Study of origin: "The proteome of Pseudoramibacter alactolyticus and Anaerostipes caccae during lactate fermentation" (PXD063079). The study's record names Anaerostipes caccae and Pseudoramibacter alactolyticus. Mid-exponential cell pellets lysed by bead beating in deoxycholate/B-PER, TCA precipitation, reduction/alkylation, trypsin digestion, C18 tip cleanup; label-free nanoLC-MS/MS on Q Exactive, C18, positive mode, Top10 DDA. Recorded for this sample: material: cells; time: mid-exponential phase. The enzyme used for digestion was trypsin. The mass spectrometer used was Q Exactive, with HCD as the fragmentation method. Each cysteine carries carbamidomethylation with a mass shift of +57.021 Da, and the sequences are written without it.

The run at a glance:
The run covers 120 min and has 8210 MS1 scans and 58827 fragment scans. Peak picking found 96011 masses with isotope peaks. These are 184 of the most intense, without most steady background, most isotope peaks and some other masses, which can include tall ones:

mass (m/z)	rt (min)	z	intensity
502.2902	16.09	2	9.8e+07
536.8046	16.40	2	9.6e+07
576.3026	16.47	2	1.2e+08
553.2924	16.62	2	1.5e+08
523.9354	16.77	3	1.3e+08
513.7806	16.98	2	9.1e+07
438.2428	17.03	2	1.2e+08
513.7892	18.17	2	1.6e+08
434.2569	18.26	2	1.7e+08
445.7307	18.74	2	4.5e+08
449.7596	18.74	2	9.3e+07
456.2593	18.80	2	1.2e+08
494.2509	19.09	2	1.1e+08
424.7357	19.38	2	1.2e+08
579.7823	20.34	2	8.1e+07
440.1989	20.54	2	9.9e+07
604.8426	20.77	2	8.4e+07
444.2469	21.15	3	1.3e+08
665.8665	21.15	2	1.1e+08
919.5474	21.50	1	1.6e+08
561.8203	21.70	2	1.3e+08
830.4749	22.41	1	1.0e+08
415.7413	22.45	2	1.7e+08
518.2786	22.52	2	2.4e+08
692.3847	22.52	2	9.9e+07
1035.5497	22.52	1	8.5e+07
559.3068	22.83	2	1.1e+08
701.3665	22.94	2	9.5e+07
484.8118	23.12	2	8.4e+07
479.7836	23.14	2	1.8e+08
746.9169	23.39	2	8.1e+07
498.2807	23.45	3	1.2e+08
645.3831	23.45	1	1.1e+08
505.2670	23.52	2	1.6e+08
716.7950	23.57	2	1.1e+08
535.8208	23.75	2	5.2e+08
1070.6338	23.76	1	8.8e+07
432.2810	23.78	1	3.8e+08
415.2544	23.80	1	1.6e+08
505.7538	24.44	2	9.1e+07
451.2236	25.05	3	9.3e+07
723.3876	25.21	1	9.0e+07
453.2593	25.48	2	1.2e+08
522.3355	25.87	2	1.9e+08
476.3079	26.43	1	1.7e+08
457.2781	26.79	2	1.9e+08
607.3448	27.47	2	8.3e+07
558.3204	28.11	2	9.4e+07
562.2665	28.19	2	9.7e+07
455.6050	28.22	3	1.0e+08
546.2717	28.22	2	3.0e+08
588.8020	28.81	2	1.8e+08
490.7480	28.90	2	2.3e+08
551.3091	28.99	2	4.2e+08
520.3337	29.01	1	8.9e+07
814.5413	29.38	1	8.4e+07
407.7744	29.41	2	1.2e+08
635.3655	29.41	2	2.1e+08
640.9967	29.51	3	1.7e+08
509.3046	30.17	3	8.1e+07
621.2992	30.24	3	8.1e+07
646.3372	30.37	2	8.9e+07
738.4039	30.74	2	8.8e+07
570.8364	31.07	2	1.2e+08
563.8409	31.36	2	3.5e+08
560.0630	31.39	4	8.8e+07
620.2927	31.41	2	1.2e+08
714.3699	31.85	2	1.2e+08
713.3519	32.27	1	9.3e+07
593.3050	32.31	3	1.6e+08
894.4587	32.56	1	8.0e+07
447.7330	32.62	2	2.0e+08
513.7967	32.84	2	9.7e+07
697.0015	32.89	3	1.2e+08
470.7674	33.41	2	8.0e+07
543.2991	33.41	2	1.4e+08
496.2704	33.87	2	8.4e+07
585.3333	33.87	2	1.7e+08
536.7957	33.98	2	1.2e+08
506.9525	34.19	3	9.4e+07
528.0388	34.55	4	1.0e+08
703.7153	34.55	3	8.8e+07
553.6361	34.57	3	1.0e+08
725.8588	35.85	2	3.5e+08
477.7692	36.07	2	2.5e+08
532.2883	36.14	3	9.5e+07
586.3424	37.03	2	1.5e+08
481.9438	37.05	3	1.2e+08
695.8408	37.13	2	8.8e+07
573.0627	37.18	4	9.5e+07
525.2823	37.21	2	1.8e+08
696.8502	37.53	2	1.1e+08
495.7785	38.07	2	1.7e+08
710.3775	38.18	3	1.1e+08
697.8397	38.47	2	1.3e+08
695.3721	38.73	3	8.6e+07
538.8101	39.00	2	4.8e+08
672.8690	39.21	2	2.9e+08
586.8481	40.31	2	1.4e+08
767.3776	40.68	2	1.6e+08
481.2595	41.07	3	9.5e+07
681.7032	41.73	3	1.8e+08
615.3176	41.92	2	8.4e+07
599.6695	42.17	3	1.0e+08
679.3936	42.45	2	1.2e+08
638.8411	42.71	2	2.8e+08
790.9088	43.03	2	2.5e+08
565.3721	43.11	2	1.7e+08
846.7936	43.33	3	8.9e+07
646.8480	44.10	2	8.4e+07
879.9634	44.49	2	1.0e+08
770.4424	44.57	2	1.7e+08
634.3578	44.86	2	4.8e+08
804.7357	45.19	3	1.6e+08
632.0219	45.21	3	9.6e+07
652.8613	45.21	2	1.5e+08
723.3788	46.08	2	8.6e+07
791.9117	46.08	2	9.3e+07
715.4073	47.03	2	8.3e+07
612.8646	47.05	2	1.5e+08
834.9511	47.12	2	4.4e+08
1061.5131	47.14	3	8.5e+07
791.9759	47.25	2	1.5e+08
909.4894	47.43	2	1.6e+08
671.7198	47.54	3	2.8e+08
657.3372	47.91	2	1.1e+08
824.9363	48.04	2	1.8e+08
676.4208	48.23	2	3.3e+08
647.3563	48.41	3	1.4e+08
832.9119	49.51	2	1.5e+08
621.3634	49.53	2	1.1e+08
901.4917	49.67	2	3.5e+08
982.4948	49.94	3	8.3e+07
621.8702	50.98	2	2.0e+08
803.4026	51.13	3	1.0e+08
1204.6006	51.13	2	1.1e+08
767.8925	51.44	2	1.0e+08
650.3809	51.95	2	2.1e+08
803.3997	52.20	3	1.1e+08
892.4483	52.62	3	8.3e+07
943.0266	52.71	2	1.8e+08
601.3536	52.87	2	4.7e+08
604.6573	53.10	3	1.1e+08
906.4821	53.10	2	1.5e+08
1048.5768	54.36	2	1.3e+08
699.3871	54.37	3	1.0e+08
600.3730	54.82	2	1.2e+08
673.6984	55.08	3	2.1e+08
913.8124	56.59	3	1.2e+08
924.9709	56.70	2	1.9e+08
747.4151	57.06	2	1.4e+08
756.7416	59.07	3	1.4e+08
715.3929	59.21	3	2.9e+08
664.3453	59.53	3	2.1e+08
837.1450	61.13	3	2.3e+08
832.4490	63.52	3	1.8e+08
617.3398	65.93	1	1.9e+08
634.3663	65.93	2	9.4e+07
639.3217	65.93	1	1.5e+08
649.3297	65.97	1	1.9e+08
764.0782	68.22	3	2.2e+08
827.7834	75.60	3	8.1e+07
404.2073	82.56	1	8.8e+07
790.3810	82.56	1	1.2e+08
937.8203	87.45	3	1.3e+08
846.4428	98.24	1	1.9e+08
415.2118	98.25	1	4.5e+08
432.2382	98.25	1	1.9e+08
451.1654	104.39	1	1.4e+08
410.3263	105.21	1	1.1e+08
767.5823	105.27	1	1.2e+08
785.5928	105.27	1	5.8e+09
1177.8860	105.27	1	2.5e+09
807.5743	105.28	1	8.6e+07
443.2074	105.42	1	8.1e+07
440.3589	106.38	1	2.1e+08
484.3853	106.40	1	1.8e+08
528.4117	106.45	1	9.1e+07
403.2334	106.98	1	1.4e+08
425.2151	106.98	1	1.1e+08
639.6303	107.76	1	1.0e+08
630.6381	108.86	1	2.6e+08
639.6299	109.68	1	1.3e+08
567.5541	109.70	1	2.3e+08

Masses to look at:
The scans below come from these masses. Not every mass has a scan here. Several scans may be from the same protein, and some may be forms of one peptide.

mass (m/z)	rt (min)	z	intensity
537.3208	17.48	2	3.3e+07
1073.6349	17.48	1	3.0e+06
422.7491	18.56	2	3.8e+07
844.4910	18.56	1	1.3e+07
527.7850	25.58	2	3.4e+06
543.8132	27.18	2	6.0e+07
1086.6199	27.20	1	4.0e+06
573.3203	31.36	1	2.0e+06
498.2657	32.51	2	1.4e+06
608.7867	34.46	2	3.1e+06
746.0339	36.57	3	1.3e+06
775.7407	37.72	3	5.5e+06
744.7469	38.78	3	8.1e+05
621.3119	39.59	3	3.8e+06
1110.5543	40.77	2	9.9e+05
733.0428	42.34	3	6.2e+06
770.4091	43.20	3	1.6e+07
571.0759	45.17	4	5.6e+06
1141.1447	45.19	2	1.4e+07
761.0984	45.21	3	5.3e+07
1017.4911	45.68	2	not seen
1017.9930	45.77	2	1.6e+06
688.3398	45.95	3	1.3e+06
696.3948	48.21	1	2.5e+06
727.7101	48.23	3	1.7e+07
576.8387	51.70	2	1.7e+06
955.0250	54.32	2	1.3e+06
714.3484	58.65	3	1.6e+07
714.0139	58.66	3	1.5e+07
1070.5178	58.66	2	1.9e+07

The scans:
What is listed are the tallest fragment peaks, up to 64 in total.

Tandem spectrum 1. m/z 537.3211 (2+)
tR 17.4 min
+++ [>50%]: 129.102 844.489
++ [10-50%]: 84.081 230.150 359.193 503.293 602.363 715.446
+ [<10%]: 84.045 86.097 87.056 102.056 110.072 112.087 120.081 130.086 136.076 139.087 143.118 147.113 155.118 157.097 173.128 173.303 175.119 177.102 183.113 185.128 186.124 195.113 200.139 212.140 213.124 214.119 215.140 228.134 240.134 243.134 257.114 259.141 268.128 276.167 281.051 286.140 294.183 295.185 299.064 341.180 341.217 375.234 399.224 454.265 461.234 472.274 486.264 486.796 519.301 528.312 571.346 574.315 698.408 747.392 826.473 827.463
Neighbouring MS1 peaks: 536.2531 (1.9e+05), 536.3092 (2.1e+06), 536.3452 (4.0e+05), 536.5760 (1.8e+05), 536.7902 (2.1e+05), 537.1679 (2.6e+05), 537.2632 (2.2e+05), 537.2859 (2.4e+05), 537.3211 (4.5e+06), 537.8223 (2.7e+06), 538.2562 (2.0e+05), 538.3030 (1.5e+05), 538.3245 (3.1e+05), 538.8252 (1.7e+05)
Best hit: TKELVQVTR
Match confidence: 99%
Protein: Fructose-1,6-bisphosphate aldolase, class II (fba, B0MEJ1, Anaerostipes caccae)
Matched peaks: 175.119 is y1 +R | 276.167 is y2 +T | 375.234 is y3 +V | 503.293 is y4 +Q | 602.363 is y5 +V | 715.446 is y6 +L | 844.489 is y7 +E | 486.796 is y8 2+ +K | 230.150 is b2 +TK | 359.193 is b3 +E | 472.274 is b4 +L | 571.346 is b5 +V | 259.141 is y2-NH3 | 486.264 is y4-NH3 | 826.473 is y7-H2O | 827.463 is y7-NH3 | 212.140 is b2-H2O | 213.124 is b2-NH3 | 341.180 is b3-H2O | 454.265 is b4-H2O | 528.312 is precursor-H2O 2+ | 200.139 is int. VQ-CO | 215.140 is int. EL-CO | 228.134 is int. VQ | 243.134 is int. EL | 341.217 is int. LVQ | 84.045 is imm. E-H2O | 84.081 is imm. K-NH3 | 86.097 is imm. L/I | 102.056 is imm. E | 112.087 is imm. R-NH3

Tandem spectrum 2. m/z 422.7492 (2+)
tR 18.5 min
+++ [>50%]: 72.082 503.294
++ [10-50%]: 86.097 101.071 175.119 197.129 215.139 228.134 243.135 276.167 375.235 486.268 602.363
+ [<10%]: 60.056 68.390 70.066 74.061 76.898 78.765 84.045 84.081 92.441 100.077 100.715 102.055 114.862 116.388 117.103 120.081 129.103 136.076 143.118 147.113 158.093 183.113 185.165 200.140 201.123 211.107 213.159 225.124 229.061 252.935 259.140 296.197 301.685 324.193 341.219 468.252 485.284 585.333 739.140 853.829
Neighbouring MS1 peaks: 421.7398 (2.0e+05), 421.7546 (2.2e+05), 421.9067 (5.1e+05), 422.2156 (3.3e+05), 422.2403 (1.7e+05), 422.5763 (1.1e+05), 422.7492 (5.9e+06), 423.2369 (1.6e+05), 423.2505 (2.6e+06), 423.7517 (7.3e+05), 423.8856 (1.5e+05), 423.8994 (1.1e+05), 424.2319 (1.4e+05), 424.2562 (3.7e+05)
Against scan 1, the neutral mass is about 229.14 Da lighter. Recurring here: that scan's y1, y2, y3, y4 and y5. Shifted by that mass: scan 1's b4 to 243.135 (b2 here).
Best hit: ELVQVTR
Match confidence: 99%
Protein: Fructose-1,6-bisphosphate aldolase, class II (fba, B0MEJ1, Anaerostipes caccae)
Matched peaks: 175.119 is y1 +R | 276.167 is y2 +T | 375.235 is y3 +V | 503.294 is y4 +Q | 602.363 is y5 +V | 301.685 is y5 2+ | 243.135 is b2 +EL | 158.093 is y1-NH3 | 259.140 is y2-NH3 | 485.284 is y4-H2O | 486.268 is y4-NH3 | 585.333 is y5-NH3 | 225.124 is b2-H2O | 324.193 is b3-H2O | 102.055 is a1 | 215.139 is a2 | 183.113 is int. VT-H2O | 185.165 is int. LV-CO | 200.140 is int. VQ-CO | 201.123 is int. VT | 213.159 is int. LV | 228.134 is int. VQ | 341.219 is int. LVQ | 72.082 is imm. V | 74.061 is imm. T | 84.045 is imm. E-H2O | 86.097 is imm. L/I | 101.071 is imm. Q

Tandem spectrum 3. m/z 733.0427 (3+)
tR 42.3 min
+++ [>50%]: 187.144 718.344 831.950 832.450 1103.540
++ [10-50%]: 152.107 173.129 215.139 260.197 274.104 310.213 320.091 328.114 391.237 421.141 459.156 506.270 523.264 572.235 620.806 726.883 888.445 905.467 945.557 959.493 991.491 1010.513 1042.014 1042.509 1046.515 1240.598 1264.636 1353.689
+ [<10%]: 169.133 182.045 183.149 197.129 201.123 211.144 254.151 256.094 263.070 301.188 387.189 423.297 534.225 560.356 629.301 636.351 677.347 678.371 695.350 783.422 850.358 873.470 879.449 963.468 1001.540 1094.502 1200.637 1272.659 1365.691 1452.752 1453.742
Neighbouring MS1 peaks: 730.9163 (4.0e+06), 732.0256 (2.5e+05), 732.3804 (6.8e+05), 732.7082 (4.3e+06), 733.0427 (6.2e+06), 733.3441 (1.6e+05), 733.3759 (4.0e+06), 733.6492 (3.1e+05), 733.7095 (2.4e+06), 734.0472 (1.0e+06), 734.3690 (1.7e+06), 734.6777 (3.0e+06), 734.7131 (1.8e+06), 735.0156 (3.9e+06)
Best hit: LTGDM[+15.9949]PLVLHGGTGIPDDMIK at M+1
Match confidence: 99%
Protein: Fructose-1,6-bisphosphate aldolase, class II (fba, B0MEJ1, Anaerostipes caccae)
Matched peaks: 260.197 is y2 +IK | 391.237 is y3 +M | 506.270 is y4 +D | 718.344 is y6 +PD | 888.445 is y8 +GI | 1046.515 is y10 +GT | 1103.540 is y11 +G | 1240.598 is y12 +H | 620.806 is y12 2+ | 1353.689 is y13 +L | 677.347 is y13 2+ | 1452.752 is y14 +V | 726.883 is y14 2+ | 783.422 is y15 2+ +L | 831.950 is y16 2+ +P | 905.467 is y17 2+ +M[+15.9949] | 991.491 is y19 2+ +GD | 1042.014 is y20 2+ +T | 215.139 is b2 +LT | 387.189 is b4 +GD | 534.225 is b5 +M[+15.9949] | 1365.691 is b14 | 873.470 is y17-CH4SO 2+ | 959.493 is y19-CH4SO 2+ | 197.129 is b2-H2O | 254.151 is b3-H2O | 187.144 is a2 | 183.149 is int. PL-CO | 211.144 is int. PL | 256.094 is int. TGD-H2O | 263.070 is int. DM[+15.9949] | 274.104 is int. TGD | 310.213 is int. PLV | 320.091 is int. GDM[+15.9949] | 328.114 is int. PDD | 421.141 is int. TGDM[+15.9949] | 423.297 is int. PLVL | 459.156 is int. PDDM | 560.356 is int. PLVLH | 572.235 is int. PDDMI | 832.450 is y16 2+ M+1 | 1042.509 is y20 2+ M+1

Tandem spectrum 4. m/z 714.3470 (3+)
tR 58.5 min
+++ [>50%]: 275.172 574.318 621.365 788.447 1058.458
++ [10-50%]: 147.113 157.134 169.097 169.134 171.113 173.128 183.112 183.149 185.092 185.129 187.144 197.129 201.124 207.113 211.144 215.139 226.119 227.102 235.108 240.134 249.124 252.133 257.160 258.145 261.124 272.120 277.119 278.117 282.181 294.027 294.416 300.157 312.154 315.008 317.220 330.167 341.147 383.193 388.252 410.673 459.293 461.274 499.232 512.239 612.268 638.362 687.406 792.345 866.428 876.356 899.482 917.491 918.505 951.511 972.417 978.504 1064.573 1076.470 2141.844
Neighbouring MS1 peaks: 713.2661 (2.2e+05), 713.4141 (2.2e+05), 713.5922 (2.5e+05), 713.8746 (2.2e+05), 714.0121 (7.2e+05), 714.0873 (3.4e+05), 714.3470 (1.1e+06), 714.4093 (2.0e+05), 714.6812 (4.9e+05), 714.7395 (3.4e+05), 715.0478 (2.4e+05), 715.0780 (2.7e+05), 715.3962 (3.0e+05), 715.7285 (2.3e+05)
Best hit: YPENWEGLSFETLDAIQK at M+1
Match confidence: 99%
Protein: Fructose-1,6-bisphosphate aldolase, class II (fba, B0MEJ1, Anaerostipes caccae)
Matched peaks: 147.113 is y1 +K | 275.172 is y2 +Q | 388.252 is y3 +I | 459.293 is y4 +A | 574.318 is y5 +D | 687.406 is y6 +L | 788.447 is y7 +T | 917.491 is y8 +E | 1064.573 is y9 +F | 261.124 is b2 +YP | 876.356 is b7 | 1076.470 is b9 +LS | 257.160 is y2-H2O | 258.145 is y2-NH3 | 899.482 is y8-H2O | 972.417 is b8-NH3 | 1058.458 is b9-H2O | 300.157 is int. EGL | 312.154 is int. TLD-H2O | 330.167 is int. TLD | 341.147 is int. PEN

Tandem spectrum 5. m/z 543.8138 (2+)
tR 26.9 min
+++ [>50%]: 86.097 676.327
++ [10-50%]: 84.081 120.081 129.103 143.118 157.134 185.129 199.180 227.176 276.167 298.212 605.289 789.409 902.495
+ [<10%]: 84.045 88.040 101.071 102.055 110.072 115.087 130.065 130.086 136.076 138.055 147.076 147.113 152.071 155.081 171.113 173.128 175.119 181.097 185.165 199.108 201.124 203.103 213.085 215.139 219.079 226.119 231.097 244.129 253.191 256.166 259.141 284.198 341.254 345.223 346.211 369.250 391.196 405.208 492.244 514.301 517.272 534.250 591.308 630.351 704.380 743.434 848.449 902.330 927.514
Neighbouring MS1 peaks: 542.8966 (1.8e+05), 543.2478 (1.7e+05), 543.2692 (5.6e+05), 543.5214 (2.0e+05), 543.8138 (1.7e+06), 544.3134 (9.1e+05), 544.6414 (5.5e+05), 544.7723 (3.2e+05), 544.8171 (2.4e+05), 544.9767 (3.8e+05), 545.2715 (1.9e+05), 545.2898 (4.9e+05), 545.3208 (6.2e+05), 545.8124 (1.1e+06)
Best hit: AILLAAEETR
Match confidence: 99%
Protein: Fructose-1,6-bisphosphate aldolase, class II (fba, B0MEJ1, Anaerostipes caccae)
Matched peaks: 175.119 is y1 +R | 276.167 is y2 +T | 405.208 is y3 +E | 534.250 is y4 +E | 605.289 is y5 +A | 676.327 is y6 +A | 789.409 is y7 +L | 902.495 is y8 +L | 185.129 is b2 +AI | 298.212 is b3 +L | 259.141 is y2-NH3 | 157.134 is a2 | 199.180 is int. IL-CO | 203.103 is int. ET-CO | 213.085 is int. ET-H2O | 227.176 is int. IL | 231.097 is int. ET | 256.166 is int. LAA | 369.250 is int. LLAA | 84.045 is imm. E-H2O | 86.097 is imm. L/I | 102.055 is imm. E
Probably co-isolated: IKPTLTEGSIVTDTR, charge 3, m/z 544.31; its peaks: 391.196 is y3 | 492.244 is y4 | 591.308 is y5 | 848.449 is y8 | 927.514 is b9

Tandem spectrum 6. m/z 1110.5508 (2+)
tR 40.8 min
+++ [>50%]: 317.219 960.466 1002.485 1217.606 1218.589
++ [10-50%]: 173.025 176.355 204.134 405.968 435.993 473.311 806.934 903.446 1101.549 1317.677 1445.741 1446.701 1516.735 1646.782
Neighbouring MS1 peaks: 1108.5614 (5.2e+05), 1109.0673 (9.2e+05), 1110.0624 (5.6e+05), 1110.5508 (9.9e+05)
Best hit: GKGMSIEAEVGSIGGEEDGVIGK at M+1
Match confidence: 90%
Protein: Fructose-1,6-bisphosphate aldolase, class II (fba, B0MEJ1, Anaerostipes caccae)
Matched peaks: 204.134 is y2 +GK | 317.219 is y3 +I | 473.311 is y5 +GV | 903.446 is y9 | 960.466 is y10 +G | 1217.606 is y13 +GSI | 1516.735 is y16 +AEV | 1002.485 is b10 | 1101.549 is precursor-NH3 2+

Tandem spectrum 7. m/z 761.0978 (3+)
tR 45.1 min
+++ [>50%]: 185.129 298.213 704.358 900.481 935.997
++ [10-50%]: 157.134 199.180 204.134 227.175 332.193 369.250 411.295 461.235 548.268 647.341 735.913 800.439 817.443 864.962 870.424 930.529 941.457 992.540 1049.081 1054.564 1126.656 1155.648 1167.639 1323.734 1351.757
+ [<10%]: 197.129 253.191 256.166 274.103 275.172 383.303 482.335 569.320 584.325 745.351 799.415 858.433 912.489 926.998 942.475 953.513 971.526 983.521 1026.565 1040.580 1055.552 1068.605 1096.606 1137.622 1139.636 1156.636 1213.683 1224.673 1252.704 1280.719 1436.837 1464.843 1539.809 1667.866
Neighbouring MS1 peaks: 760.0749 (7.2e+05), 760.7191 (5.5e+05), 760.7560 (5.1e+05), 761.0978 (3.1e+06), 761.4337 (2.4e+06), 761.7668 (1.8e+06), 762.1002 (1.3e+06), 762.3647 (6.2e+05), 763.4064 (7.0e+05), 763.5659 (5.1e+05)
Best hit: AILLAAEETRSPVILGVSEGAGK
Match confidence: 99%
Protein: Fructose-1,6-bisphosphate aldolase, class II (fba, B0MEJ1, Anaerostipes caccae)
Matched peaks: 204.134 is y2 +GK | 275.172 is y3 +A | 332.193 is y4 +G | 461.235 is y5 +E | 548.268 is y6 +S | 647.341 is y7 +V | 704.358 is y8 +G | 817.443 is y9 +L | 930.529 is y10 +I | 1126.656 is y12 +PV | 1213.683 is y13 +S | 735.913 is y15 2+ +TR | 800.439 is y16 2+ +E | 864.962 is y17 2+ +E | 900.481 is y18 2+ +A | 935.997 is y19 2+ +A | 992.540 is y20 2+ +L | 1049.081 is y21 2+ +L | 185.129 is b2 +AI | 298.213 is b3 +L | 411.295 is b4 +L | 482.335 is b5 +A | 1068.605 is b10 | 1155.648 is b11 +S | 1351.757 is b13 +PV | 1464.843 is b14 +I | 926.998 is y19-H2O 2+ | 1137.622 is b11-H2O | 569.320 is b11-H2O 2+ | 157.134 is a2 | 383.303 is a4 | 197.129 is int. PV | 199.180 is int. IL-CO | 227.175 is int. IL | 256.166 is int. LAA | 274.103 is int. SEG | 369.250 is int. LLAA

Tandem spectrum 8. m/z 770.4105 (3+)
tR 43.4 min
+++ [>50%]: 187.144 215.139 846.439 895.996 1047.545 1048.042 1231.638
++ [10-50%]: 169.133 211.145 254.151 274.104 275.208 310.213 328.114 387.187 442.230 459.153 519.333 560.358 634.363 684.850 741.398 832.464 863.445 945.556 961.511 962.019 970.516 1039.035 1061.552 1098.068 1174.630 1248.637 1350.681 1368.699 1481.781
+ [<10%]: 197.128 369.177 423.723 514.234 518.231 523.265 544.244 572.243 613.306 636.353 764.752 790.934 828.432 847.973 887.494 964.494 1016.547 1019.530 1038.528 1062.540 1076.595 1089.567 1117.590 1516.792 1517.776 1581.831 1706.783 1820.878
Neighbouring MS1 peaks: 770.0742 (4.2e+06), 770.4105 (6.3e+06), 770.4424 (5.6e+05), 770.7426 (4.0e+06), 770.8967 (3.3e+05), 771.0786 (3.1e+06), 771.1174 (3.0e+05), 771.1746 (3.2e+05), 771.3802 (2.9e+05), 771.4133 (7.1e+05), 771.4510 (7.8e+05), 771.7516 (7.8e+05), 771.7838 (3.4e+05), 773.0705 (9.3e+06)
Best hit: LTGDMPLVLHGGTGIPDDMIKK at M+1
Match confidence: 99%
Protein: Fructose-1,6-bisphosphate aldolase, class II (fba, B0MEJ1, Anaerostipes caccae)
Matched peaks: 275.208 is y2 +KK | 519.333 is y4 +MI | 634.363 is y5 +D | 846.439 is y7 +PD | 423.723 is y7 2+ | 1016.547 is y9 +GI | 1117.590 is y10 +T | 1174.630 is y11 +G | 1231.638 is y12 +G | 1368.699 is y13 +H | 684.850 is y13 2+ | 1481.781 is y14 +L | 741.398 is y14 2+ | 790.934 is y15 2+ +V | 895.996 is y17 2+ +PL | 961.511 is y18 2+ +M | 1047.545 is y20 2+ +GD | 1098.068 is y21 2+ +T | 215.139 is b2 +LT | 387.187 is b4 +GD | 518.231 is b5 +M | 828.432 is y7-H2O | 1350.681 is y13-H2O | 887.494 is y17-NH3 2+ | 1038.528 is y20-H2O 2+ | 1039.035 is y20-NH3 2+ | 1089.567 is y21-NH3 2+ | 197.128 is b2-H2O | 254.151 is b3-H2O | 369.177 is b4-H2O | 187.144 is a2 | 211.145 is int. PL | 274.104 is int. TGD | 310.213 is int. PLV | 328.114 is int. PDD | 459.153 is int. PDDM | 560.358 is int. PLVLH | 572.243 is int. PDDMI | 962.019 is y18 2+ M+1 | 1048.042 is y20 2+ M+1

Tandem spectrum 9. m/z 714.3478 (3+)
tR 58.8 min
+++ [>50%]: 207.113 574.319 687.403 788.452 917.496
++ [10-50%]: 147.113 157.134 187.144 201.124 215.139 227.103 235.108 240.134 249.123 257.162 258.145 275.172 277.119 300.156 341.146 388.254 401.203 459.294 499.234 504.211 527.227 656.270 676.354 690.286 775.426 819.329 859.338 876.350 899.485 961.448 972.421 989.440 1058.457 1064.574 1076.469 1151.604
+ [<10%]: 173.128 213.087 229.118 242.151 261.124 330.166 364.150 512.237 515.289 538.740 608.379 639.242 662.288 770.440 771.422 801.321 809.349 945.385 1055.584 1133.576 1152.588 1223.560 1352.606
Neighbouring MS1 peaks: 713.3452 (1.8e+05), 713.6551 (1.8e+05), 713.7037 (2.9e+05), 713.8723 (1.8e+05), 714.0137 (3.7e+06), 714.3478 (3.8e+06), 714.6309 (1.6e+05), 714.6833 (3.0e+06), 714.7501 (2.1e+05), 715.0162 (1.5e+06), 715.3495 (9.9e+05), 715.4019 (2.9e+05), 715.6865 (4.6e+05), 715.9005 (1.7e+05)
Best hit: YPENWEGLSFETLDAIQK at M+1
Match confidence: 99%
Protein: Fructose-1,6-bisphosphate aldolase, class II (fba, B0MEJ1, Anaerostipes caccae)
Matched peaks: 147.113 is y1 +K | 275.172 is y2 +Q | 388.254 is y3 +I | 459.294 is y4 +A | 574.319 is y5 +D | 687.403 is y6 +L | 788.452 is y7 +T | 917.496 is y8 +E | 1064.574 is y9 +F | 1151.604 is y10 +S | 261.124 is b2 +YP | 504.211 is b4 +EN | 690.286 is b5 +W | 819.329 is b6 +E | 876.350 is b7 +G | 989.440 is b8 +L | 1076.469 is b9 +S | 257.162 is y2-H2O | 258.145 is y2-NH3 | 770.440 is y7-H2O | 771.422 is y7-NH3 | 899.485 is y8-H2O | 1133.576 is y10-H2O | 801.321 is b6-H2O | 859.338 is b7-NH3 | 972.421 is b8-NH3 | 1058.457 is b9-H2O | 961.448 is a8 | 173.128 is int. LS-CO | 187.144 is int. TL-CO | 201.124 is int. LS | 207.113 is int. SF-CO | 215.139 is int. TL | 227.103 is int. PE | 229.118 is int. LD | 235.108 is int. SF | 242.151 is int. IQ | 249.123 is int. FE-CO | 277.119 is int. FE | 300.156 is int. EGL | 330.166 is int. TLD | 341.146 is int. PEN | 364.150 is int. SFE | 401.203 is int. TLDA | 527.227 is int. PENW | 656.270 is int. PENWE

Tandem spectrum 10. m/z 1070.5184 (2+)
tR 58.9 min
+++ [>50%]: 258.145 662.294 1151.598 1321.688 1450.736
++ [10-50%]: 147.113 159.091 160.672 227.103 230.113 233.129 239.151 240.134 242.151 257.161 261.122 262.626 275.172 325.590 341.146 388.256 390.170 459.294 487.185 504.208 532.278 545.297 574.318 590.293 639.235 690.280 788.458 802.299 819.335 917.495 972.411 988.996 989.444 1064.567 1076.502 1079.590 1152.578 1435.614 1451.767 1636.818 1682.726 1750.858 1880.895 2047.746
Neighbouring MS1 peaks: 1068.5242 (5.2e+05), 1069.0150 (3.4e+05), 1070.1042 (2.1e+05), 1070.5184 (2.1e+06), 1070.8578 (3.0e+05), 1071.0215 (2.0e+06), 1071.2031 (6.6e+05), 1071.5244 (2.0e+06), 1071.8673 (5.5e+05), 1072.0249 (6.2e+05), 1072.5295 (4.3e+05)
Best hit: YPENWEGLSFETLDAIQK
Match confidence: 99%
Protein: Fructose-1,6-bisphosphate aldolase, class II (fba, B0MEJ1, Anaerostipes caccae)
Matched peaks: 147.113 is y1 +K | 275.172 is y2 +Q | 388.256 is y3 +I | 459.294 is y4 +A | 574.318 is y5 +D | 788.458 is y7 +TL | 917.495 is y8 +E | 1064.567 is y9 +F | 1151.598 is y10 +S | 1321.688 is y12 +GL | 1450.736 is y13 +E | 1636.818 is y14 +W | 1750.858 is y15 +N | 988.996 is y17 2+ +PE | 261.122 is b2 +YP | 390.170 is b3 +E | 504.208 is b4 +N | 690.280 is b5 +W | 819.335 is b6 +E | 989.444 is b8 +GL | 257.161 is y2-H2O | 258.145 is y2-NH3 | 487.185 is b4-NH3 | 802.299 is b6-NH3 | 972.411 is b8-NH3 | 1435.614 is b12-H2O | 233.129 is a2 | 662.294 is a5 | 227.103 is int. PE | 242.151 is int. IQ | 341.146 is int. PEN | 159.091 is imm. W

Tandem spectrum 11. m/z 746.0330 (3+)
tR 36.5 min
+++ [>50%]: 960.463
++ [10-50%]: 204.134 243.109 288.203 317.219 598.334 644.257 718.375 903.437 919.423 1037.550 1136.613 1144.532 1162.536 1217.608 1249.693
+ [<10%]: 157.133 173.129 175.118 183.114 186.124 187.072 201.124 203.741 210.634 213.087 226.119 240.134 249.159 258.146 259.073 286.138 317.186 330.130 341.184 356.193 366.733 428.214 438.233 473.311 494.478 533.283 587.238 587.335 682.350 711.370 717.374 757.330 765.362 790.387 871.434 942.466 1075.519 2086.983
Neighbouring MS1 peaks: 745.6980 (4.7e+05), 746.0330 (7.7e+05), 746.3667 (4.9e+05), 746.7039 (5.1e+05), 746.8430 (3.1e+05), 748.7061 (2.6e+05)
Best hit: GKGM[+15.9949]SIEAEVGSIGGEEDGVIGK at M+1
Match confidence: 99%
Protein: Fructose-1,6-bisphosphate aldolase, class II (fba, B0MEJ1, Anaerostipes caccae)
Matched peaks: 204.134 is y2 +GK | 317.219 is y3 +I | 473.311 is y5 +GV | 717.374 is y7 +ED | 903.437 is y9 +GE | 960.463 is y10 +G | 1217.608 is y13 +GSI | 186.124 is b2 +GK | 790.387 is b8 | 919.423 is b9 +E | 1075.519 is b11 +VG | 1162.536 is b12 +S | 942.466 is y10-H2O | 871.434 is y18-NH3 2+ | 226.119 is b3-NH3 | 1144.532 is b12-H2O | 173.129 is int. SI-CO | 183.114 is int. SI-H2O | 187.072 is int. GE | 201.124 is int. SI | 240.134 is int. GSI-H2O | 258.146 is int. GSI | 286.138 is int. EVG | 330.130 is int. EAE | 718.375 is y7 M+1

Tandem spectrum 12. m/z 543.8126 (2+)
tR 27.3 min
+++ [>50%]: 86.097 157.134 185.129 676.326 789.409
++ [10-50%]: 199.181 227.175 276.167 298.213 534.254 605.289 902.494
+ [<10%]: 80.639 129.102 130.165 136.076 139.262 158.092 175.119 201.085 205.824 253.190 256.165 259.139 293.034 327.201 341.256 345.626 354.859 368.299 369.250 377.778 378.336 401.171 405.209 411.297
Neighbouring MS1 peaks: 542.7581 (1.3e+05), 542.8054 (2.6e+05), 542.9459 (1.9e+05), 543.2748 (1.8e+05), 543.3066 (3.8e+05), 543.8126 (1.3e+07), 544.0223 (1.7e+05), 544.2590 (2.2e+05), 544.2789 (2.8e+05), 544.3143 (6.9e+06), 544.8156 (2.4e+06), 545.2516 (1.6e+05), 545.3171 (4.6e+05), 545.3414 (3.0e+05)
Same precursor as scan 5 and at about the same time. Shared peaks include that scan's y1, y2, y3, y4, y5, y6, y7 and y8.
Best hit: AILLAAEETR
Match confidence: 99%
Protein: Fructose-1,6-bisphosphate aldolase, class II (fba, B0MEJ1, Anaerostipes caccae)
Matched peaks: 175.119 is y1 +R | 276.167 is y2 +T | 405.209 is y3 +E | 534.254 is y4 +E | 605.289 is y5 +A | 676.326 is y6 +A | 789.409 is y7 +L | 902.494 is y8 +L | 185.129 is b2 +AI | 298.213 is b3 +L | 411.297 is b4 +L | 158.092 is y1-NH3 | 259.139 is y2-NH3 | 157.134 is a2 | 199.181 is int. IL-CO | 201.085 is int. AE | 227.175 is int. IL | 256.165 is int. LAA | 369.250 is int. LLAA | 86.097 is imm. L/I

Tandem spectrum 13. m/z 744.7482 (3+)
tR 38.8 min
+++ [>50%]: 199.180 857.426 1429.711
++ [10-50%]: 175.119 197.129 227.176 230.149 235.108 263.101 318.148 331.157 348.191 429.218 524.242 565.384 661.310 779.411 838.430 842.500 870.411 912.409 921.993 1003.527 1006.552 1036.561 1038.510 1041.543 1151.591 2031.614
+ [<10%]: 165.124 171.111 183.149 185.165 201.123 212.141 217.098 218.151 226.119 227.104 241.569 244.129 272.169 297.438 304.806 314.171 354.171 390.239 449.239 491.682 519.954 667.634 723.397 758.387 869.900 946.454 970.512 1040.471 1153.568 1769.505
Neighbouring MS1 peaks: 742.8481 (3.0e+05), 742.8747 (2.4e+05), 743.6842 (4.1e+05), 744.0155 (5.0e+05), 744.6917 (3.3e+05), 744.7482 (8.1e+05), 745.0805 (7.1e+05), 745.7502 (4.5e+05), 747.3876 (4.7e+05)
Best hit: LIYALTKPQYAIPVHGEYR
Match confidence: 99%
Protein: Ribonuclease J (rnj, B0MDY6, Anaerostipes caccae)
Matched peaks: 175.119 is y1 +R | 524.242 is y4 +GEY | 661.310 is y5 +H | 331.157 is y5 2+ | 857.426 is y7 +PV | 429.218 is y7 2+ | 970.512 is y8 +I | 1041.543 is y9 +A | 1429.711 is y12 +PQY | 779.411 is y13 2+ +K | 921.993 is y16 2+ +ALT | 1003.527 is y17 2+ +Y | 227.176 is b2 +LI | 390.239 is b3 +Y | 199.180 is a2 | 197.129 is int. PV | 212.141 is int. TK-H2O | 226.119 is int. PQ | 230.149 is int. TK | 235.108 is int. YA | 348.191 is int. IYA | 449.239 is int. YALT

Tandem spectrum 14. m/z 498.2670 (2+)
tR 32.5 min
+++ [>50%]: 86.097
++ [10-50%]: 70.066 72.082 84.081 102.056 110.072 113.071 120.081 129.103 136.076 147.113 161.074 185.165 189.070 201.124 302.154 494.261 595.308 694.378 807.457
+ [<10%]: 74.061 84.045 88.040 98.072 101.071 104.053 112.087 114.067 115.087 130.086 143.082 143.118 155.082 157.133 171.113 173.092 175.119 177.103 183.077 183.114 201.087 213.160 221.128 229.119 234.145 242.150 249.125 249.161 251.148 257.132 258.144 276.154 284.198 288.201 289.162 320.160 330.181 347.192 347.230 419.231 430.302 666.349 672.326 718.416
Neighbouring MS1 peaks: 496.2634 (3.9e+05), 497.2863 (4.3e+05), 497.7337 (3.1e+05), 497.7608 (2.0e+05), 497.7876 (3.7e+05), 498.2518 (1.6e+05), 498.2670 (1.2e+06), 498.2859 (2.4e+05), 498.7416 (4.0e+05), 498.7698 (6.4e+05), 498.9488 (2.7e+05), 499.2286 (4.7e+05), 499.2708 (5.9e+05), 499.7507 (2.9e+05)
Best hit: GMLVTFAEK
Match confidence: 99%
Protein: PTS system glucitol/sorbitol-specific IIA component (ANACAC_03789, B0MJH7, Anaerostipes caccae)
Matched peaks: 147.113 is y1 +K | 276.154 is y2 +E | 347.192 is y3 +A | 494.261 is y4 +F | 595.308 is y5 +T | 694.378 is y6 +V | 807.457 is y7 +L | 189.070 is b2 +GM | 302.154 is b3 +L | 129.103 is y1-H2O | 130.086 is y1-NH3 | 258.144 is y2-H2O | 161.074 is a2 | 173.092 is int. AE-CO | 183.077 is int. AE-H2O | 183.114 is int. VT-H2O | 185.165 is int. LV-CO | 201.087 is int. AE | 201.124 is int. VT | 213.160 is int. LV | 221.128 is int. TF-CO | 249.125 is int. TF | 320.160 is int. TFA | 419.231 is int. VTFA | 72.082 is imm. V | 74.061 is imm. T | 84.045 is imm. E-H2O | 84.081 is imm. K-NH3 | 86.097 is imm. L/I | 102.056 is imm. E | 104.053 is imm. M | 120.081 is imm. F

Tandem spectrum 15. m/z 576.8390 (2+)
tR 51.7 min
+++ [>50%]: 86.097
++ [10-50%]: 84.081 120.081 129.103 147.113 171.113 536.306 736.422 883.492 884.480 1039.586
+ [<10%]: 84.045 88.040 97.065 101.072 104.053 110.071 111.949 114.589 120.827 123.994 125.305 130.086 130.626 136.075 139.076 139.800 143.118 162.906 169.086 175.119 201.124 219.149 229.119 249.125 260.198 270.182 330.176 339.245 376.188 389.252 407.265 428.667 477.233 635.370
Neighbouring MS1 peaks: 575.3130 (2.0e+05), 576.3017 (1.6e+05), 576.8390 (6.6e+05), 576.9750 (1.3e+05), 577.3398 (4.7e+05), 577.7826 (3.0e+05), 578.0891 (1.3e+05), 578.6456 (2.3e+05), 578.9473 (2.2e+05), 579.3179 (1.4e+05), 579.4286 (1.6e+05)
Best hit: LGVFTVEFIK
Match confidence: 99%
Protein: Ribonuclease J (rnj, B0MDY6, Anaerostipes caccae)
Matched peaks: 147.113 is y1 +K | 260.198 is y2 +I | 407.265 is y3 +F | 536.306 is y4 +E | 635.370 is y5 +V | 736.422 is y6 +T | 883.492 is y7 +F | 1039.586 is y9 +GV | 171.113 is b2 +LG | 270.182 is b3 +V | 129.103 is y1-H2O | 130.086 is y1-NH3 | 389.252 is y3-H2O | 143.118 is a2 | 201.124 is int. TV | 229.119 is int. VE | 249.125 is int. FT | 376.188 is int. VEF | 477.233 is int. FTVE | 84.045 is imm. E-H2O | 84.081 is imm. K-NH3 | 86.097 is imm. L/I | 120.081 is imm. F

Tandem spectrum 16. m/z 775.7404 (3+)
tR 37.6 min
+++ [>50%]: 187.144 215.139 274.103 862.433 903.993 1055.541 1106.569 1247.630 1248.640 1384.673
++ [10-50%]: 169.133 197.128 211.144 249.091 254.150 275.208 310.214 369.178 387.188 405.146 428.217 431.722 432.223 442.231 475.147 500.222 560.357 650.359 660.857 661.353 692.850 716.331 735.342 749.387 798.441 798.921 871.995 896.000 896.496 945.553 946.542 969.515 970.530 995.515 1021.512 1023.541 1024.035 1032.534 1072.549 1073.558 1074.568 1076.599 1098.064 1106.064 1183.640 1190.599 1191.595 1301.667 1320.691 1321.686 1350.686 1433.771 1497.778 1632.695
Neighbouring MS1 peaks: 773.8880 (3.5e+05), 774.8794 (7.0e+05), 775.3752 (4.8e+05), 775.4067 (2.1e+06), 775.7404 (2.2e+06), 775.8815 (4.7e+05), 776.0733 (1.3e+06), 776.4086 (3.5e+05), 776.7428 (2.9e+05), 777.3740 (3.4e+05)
Best hit: LTGDMPLVLHGGTGIPDDM[+15.9949]IKK at M+1
Match confidence: 98%
Protein: Fructose-1,6-bisphosphate aldolase, class II (fba, B0MEJ1, Anaerostipes caccae)
Matched peaks: 275.208 is y2 +KK | 650.359 is y5 +DM[+15.9949]I | 862.433 is y7 +PD | 431.722 is y7 2+ | 1032.534 is y9 +GI | 1190.599 is y11 +GT | 1247.630 is y12 +G | 1384.673 is y13 +H | 692.850 is y13 2+ | 1497.778 is y14 +L | 749.387 is y14 2+ | 798.921 is y15 2+ +V | 903.993 is y17 2+ +PL | 969.515 is y18 2+ +M | 1055.541 is y20 2+ +GD | 1106.064 is y21 2+ +T | 215.139 is b2 +LT | 387.188 is b4 +GD | 798.441 is y7-CH4SO | 1183.640 is y12-CH4SO | 1320.691 is y13-CH4SO | 1433.771 is y14-CH4SO | 871.995 is y17-CH4SO 2+ | 1023.541 is y20-CH4SO 2+ | 197.128 is b2-H2O | 254.150 is b3-H2O | 369.178 is b4-H2O | 500.222 is b5-H2O | 187.144 is a2 | 211.144 is int. PL | 274.103 is int. TGD | 310.214 is int. PLV | 405.146 is int. TGDM | 475.147 is int. PDDM[+15.9949] | 560.357 is int. PLVLH | 716.331 is int. PDDM[+15.9949]IK | 432.223 is y7 2+ M+1 | 1024.035 is y20-CH4SO 2+ M+1 | 1106.569 is y21 2+ M+1 | 1191.595 is y11 M+1 | 1248.640 is y12 M+1 | 1321.686 is y13-CH4SO M+1

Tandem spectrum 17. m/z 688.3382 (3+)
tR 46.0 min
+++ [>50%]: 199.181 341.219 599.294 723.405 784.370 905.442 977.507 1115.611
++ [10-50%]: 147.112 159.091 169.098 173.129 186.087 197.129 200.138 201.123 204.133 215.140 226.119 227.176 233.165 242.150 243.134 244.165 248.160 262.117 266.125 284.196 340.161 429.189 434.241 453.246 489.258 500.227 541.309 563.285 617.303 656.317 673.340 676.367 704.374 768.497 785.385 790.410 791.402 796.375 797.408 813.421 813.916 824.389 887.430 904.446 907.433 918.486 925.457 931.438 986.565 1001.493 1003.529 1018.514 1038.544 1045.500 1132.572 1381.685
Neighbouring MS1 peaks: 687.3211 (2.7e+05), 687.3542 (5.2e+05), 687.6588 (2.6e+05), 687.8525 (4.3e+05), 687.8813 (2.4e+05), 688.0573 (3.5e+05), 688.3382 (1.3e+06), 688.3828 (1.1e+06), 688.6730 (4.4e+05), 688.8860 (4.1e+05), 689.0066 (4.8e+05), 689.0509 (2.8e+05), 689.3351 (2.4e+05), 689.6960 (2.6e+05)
Best hit: AGHYAVGQFNINN[+0.9840]LEWTK
Match confidence: 60%
Alternative assignments: AGHYAVGQFNIN[+0.9840]NLEWTK 40%
Protein: Fructose-1,6-bisphosphate aldolase, class II (fba, B0MEJ1, Anaerostipes caccae)
Matched peaks (top candidate): 147.112 is y1 +K | 248.160 is y2 +T | 434.241 is y3 +W | 563.285 is y4 +E | 676.367 is y5 +L | 791.402 is y6 +N[+0.9840] | 905.442 is y7 +N | 1018.514 is y8 +I | 1132.572 is y9 +N | 266.125 is b3 +AGH | 429.189 is b4 +Y | 500.227 is b5 +A | 599.294 is b6 +V | 656.317 is b7 +G | 784.370 is b8 +Q | 931.438 is b9 +F | 1045.500 is b10 +N | 887.430 is y7-H2O | 1001.493 is y8-NH3 | 159.091 is imm. W

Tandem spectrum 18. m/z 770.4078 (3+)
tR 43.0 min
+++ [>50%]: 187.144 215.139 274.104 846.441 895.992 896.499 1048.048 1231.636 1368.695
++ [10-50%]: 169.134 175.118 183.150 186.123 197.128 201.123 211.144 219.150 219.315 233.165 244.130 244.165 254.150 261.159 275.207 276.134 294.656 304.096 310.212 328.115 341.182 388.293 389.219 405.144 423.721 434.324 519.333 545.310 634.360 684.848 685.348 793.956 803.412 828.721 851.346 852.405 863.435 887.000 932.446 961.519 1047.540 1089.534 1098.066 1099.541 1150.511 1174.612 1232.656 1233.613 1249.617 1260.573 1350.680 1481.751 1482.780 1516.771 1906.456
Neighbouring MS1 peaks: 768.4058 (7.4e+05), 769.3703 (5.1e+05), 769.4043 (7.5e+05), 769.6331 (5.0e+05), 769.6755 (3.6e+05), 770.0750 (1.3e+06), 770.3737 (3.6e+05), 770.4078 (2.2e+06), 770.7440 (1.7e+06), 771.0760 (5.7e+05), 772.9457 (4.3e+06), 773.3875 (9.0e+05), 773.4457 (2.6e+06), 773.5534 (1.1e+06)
Best hit: LTGDMPLVLHGGTGIPDDMIKK at M+1
Match confidence: 99%
Protein: Fructose-1,6-bisphosphate aldolase, class II (fba, B0MEJ1, Anaerostipes caccae)
Matched peaks: 275.207 is y2 +KK | 388.293 is y3 +I | 519.333 is y4 +M | 634.360 is y5 +D | 846.441 is y7 +PD | 423.721 is y7 2+ | 1174.612 is y11 | 1231.636 is y12 +G | 1368.695 is y13 +H | 684.848 is y13 2+ | 895.992 is y17 2+ | 961.519 is y18 2+ +M | 1047.540 is y20 2+ +GD | 1098.066 is y21 2+ +T | 215.139 is b2 +LT | 1350.680 is y13-H2O | 887.000 is y17-H2O 2+ | 197.128 is b2-H2O | 254.150 is b3-H2O | 187.144 is a2 | 244.165 is a3 | 183.150 is int. PL-CO | 211.144 is int. PL | 274.104 is int. TGD | 304.096 is int. GDM | 310.212 is int. PLV | 328.115 is int. PDD | 405.144 is int. TGDM | 685.348 is y13 2+ M+1 | 896.499 is y17 2+ M+1 | 1048.048 is y20 2+ M+1

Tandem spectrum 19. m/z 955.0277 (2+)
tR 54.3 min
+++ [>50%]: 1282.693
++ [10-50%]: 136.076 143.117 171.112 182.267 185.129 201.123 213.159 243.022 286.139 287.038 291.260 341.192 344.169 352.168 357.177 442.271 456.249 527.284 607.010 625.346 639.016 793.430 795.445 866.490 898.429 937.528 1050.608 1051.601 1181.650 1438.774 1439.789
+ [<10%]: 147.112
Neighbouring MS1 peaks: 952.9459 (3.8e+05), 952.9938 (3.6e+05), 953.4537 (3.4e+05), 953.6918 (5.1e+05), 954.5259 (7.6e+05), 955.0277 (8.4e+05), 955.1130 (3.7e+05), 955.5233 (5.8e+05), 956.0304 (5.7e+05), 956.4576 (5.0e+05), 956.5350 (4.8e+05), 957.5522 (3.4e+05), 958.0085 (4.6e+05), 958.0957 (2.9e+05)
Best hit: AVADLGVTMLAAGIGNIHGK at M+1
Match confidence: 99%
Protein: Fructose-1,6-bisphosphate aldolase, class II (fba, B0MEJ1, Anaerostipes caccae)
Matched peaks: 147.112 is y1 +K | 341.192 is y3 +HG | 625.346 is y6 +GNI | 795.445 is y8 +GI | 866.490 is y9 +A | 937.528 is y10 +A | 1050.608 is y11 +L | 1181.650 is y12 +M | 1282.693 is y13 +T | 1438.774 is y15 +GV | 171.112 is b2 +AV | 357.177 is b4 +AD | 527.284 is b6 +LG | 143.117 is a2 | 185.129 is int. LA | 201.123 is int. VT | 286.139 is int. VAD | 1439.789 is y15 M+1

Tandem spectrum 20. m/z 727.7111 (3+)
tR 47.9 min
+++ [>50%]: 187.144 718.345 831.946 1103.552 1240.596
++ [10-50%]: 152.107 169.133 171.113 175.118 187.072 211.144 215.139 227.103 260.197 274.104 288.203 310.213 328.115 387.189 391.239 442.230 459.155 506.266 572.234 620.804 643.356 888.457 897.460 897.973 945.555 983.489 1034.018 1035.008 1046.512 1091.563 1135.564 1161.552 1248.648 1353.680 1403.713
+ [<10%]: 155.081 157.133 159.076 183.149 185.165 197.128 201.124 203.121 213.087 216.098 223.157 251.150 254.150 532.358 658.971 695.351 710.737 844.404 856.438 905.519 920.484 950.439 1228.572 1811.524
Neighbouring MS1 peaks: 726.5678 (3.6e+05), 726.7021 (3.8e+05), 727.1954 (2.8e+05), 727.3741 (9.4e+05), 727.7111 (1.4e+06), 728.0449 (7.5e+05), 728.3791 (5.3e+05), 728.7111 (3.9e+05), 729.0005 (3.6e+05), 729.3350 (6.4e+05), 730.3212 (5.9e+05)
Best hit: LTGDMPLVLHGGTGIPDDMIK at M+1
Match confidence: 99%
Protein: Fructose-1,6-bisphosphate aldolase, class II (fba, B0MEJ1, Anaerostipes caccae)
Matched peaks: 260.197 is y2 +IK | 391.239 is y3 +M | 506.266 is y4 +D | 718.345 is y6 +PD | 888.457 is y8 +GI | 1046.512 is y10 +GT | 1103.552 is y11 +G | 1240.596 is y12 +H | 620.804 is y12 2+ | 1353.680 is y13 +L | 831.946 is y16 2+ +PLV | 897.460 is y17 2+ +M | 983.489 is y19 2+ +GD | 1034.018 is y20 2+ +T | 215.139 is b2 +LT | 387.189 is b4 +GD | 197.128 is b2-H2O | 254.150 is b3-H2O | 187.144 is a2 | 159.076 is int. TG | 171.113 is int. GI | 183.149 is int. PL-CO | 211.144 is int. PL | 213.087 is int. PD | 216.098 is int. GGT | 223.157 is int. LH-CO | 251.150 is int. LH | 274.104 is int. TGD | 310.213 is int. PLV | 328.115 is int. PDD | 459.155 is int. PDDM

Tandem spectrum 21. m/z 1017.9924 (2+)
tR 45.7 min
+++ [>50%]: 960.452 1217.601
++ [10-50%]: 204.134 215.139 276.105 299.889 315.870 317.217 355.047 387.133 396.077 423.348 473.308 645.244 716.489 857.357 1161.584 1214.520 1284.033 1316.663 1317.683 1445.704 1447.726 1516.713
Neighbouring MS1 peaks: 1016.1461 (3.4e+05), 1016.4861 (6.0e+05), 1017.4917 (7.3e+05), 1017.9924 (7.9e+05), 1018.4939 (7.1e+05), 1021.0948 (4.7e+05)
Best hit: GMSIEAEVGSIGGEEDGVIGK at M+1
Match confidence: 90%
Protein: Fructose-1,6-bisphosphate aldolase, class II (fba, B0MEJ1, Anaerostipes caccae)
Matched peaks: 204.134 is y2 +GK | 317.217 is y3 +I | 473.308 is y5 +GV | 960.452 is y10 | 1217.601 is y13 +GSI | 1316.663 is y14 +V | 1445.704 is y15 +E | 276.105 is b3 +GMS

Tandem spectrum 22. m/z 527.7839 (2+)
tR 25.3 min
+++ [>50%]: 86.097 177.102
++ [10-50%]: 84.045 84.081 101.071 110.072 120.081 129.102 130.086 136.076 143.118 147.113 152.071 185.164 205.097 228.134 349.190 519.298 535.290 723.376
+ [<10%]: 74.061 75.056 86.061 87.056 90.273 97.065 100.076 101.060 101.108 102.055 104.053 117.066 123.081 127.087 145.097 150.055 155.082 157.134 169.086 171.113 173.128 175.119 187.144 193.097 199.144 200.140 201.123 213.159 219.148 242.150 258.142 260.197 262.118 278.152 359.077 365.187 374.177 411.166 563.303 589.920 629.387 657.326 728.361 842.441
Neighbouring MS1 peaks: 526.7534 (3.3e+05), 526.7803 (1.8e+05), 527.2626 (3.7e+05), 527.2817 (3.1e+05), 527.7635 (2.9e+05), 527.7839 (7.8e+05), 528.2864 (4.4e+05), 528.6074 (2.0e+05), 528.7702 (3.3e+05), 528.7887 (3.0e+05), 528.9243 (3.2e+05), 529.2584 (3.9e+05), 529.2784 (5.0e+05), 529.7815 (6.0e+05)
Best hit: AVSVYGLSMK
Match confidence: 80%
Protein: Oxidoreductase, short chain dehydrogenase/reductase family protein (ANACAC_01883, B0ME88, Anaerostipes caccae), if the peptide is right
Matched peaks: 147.113 is y1 +K | 278.152 is y2 +M | 365.187 is y3 +S | 535.290 is y5 +GL | 171.113 is b2 +AV | 258.142 is b3 +S | 129.102 is y1-H2O | 130.086 is y1-NH3 | 143.118 is a2 | 84.081 is imm. K-NH3 | 86.097 is imm. L/I | 101.108 is imm. K | 104.053 is imm. M | 136.076 is imm. Y

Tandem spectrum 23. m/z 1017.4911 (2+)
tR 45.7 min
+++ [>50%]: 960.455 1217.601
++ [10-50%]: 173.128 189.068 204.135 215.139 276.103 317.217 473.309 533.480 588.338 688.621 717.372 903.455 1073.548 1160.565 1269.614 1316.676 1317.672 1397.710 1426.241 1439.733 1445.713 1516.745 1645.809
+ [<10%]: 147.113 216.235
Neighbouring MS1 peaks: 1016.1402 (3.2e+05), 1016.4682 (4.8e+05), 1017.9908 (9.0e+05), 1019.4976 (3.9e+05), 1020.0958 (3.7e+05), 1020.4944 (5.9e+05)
Best hit: GMSIEAEVGSIGGEEDGVIGK
Match confidence: 99%
Protein: Fructose-1,6-bisphosphate aldolase, class II (fba, B0MEJ1, Anaerostipes caccae)
Matched peaks: 147.113 is y1 +K | 204.135 is y2 +G | 317.217 is y3 +I | 473.309 is y5 +GV | 588.338 is y6 +D | 717.372 is y7 +E | 903.455 is y9 +GE | 960.455 is y10 +G | 1073.548 is y11 +I | 1160.565 is y12 +S | 1217.601 is y13 +G | 1316.676 is y14 +V | 1445.713 is y15 +E | 1516.745 is y16 +A | 1645.809 is y17 +E | 189.068 is b2 +GM | 276.103 is b3 +S | 1317.672 is y14 M+1

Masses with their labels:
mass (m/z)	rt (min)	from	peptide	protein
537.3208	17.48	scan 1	TKELVQVTR	fba
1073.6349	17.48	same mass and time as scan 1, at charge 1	TKELVQVTR	fba
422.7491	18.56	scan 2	ELVQVTR	fba
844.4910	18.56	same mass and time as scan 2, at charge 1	ELVQVTR	fba
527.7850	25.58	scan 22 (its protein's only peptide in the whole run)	AVSVYGLSMK (uncertain)	Oxidoreductase, short chain dehydrogenase/reductase family protein (B0ME88), if the peptide is right (rests on one peptide)
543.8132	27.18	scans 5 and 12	AILLAAEETR	fba
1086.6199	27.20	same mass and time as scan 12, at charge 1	AILLAAEETR	fba
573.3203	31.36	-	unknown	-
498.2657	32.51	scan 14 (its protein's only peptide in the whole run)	GMLVTFAEK	PTS system glucitol/sorbitol-specific IIA component (B0MJH7) (rests on one peptide)
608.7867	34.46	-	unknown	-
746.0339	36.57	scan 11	GKGM[+15.9949]SIEAEVGSIGGEEDGVIGK at M+1	fba
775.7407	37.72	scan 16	LTGDMPLVLHGGTGIPDDM[+15.9949]IKK at M+1	fba
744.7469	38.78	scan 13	LIYALTKPQYAIPVHGEYR	rnj
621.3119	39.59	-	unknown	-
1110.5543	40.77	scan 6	GKGMSIEAEVGSIGGEEDGVIGK at M+1	fba
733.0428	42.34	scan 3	LTGDM[+15.9949]PLVLHGGTGIPDDMIK at M+1	fba
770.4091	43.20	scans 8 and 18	LTGDMPLVLHGGTGIPDDMIKK at M+1	fba
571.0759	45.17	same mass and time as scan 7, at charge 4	AILLAAEETRSPVILGVSEGAGK	fba
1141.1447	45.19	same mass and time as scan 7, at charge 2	AILLAAEETRSPVILGVSEGAGK	fba
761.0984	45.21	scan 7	AILLAAEETRSPVILGVSEGAGK	fba
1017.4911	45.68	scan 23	GMSIEAEVGSIGGEEDGVIGK	fba
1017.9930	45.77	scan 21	GMSIEAEVGSIGGEEDGVIGK at M+1	fba
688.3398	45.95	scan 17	AGHYAVGQFNINN[+0.9840]LEWTK (site uncertain)	fba
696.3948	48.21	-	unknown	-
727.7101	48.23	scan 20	LTGDMPLVLHGGTGIPDDMIK at M+1	fba
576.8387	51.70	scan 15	LGVFTVEFIK	rnj
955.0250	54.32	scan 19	AVADLGVTMLAAGIGNIHGK at M+1	fba
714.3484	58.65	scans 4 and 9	YPENWEGLSFETLDAIQK at M+1	fba
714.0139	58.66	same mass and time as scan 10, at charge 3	YPENWEGLSFETLDAIQK	fba
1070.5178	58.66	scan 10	YPENWEGLSFETLDAIQK	fba

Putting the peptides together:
- Scans 1, 2, 3, 4, 5, 6, 7, 8, 9, 10, 11, 12, 16, 17, 18, 19, 20, 21 and 23: 11 peptides of Fructose-1,6-bisphosphate aldolase, class II (fba, B0MEJ1, Anaerostipes caccae). These scans cover residues 14-54, 118-149 and 160-219 of its 289 residues.
- Scans 13 and 15: 2 peptides of Ribonuclease J (rnj, B0MDY6, Anaerostipes caccae). These scans cover residues 239-248 and 484-502 of its 663 residues.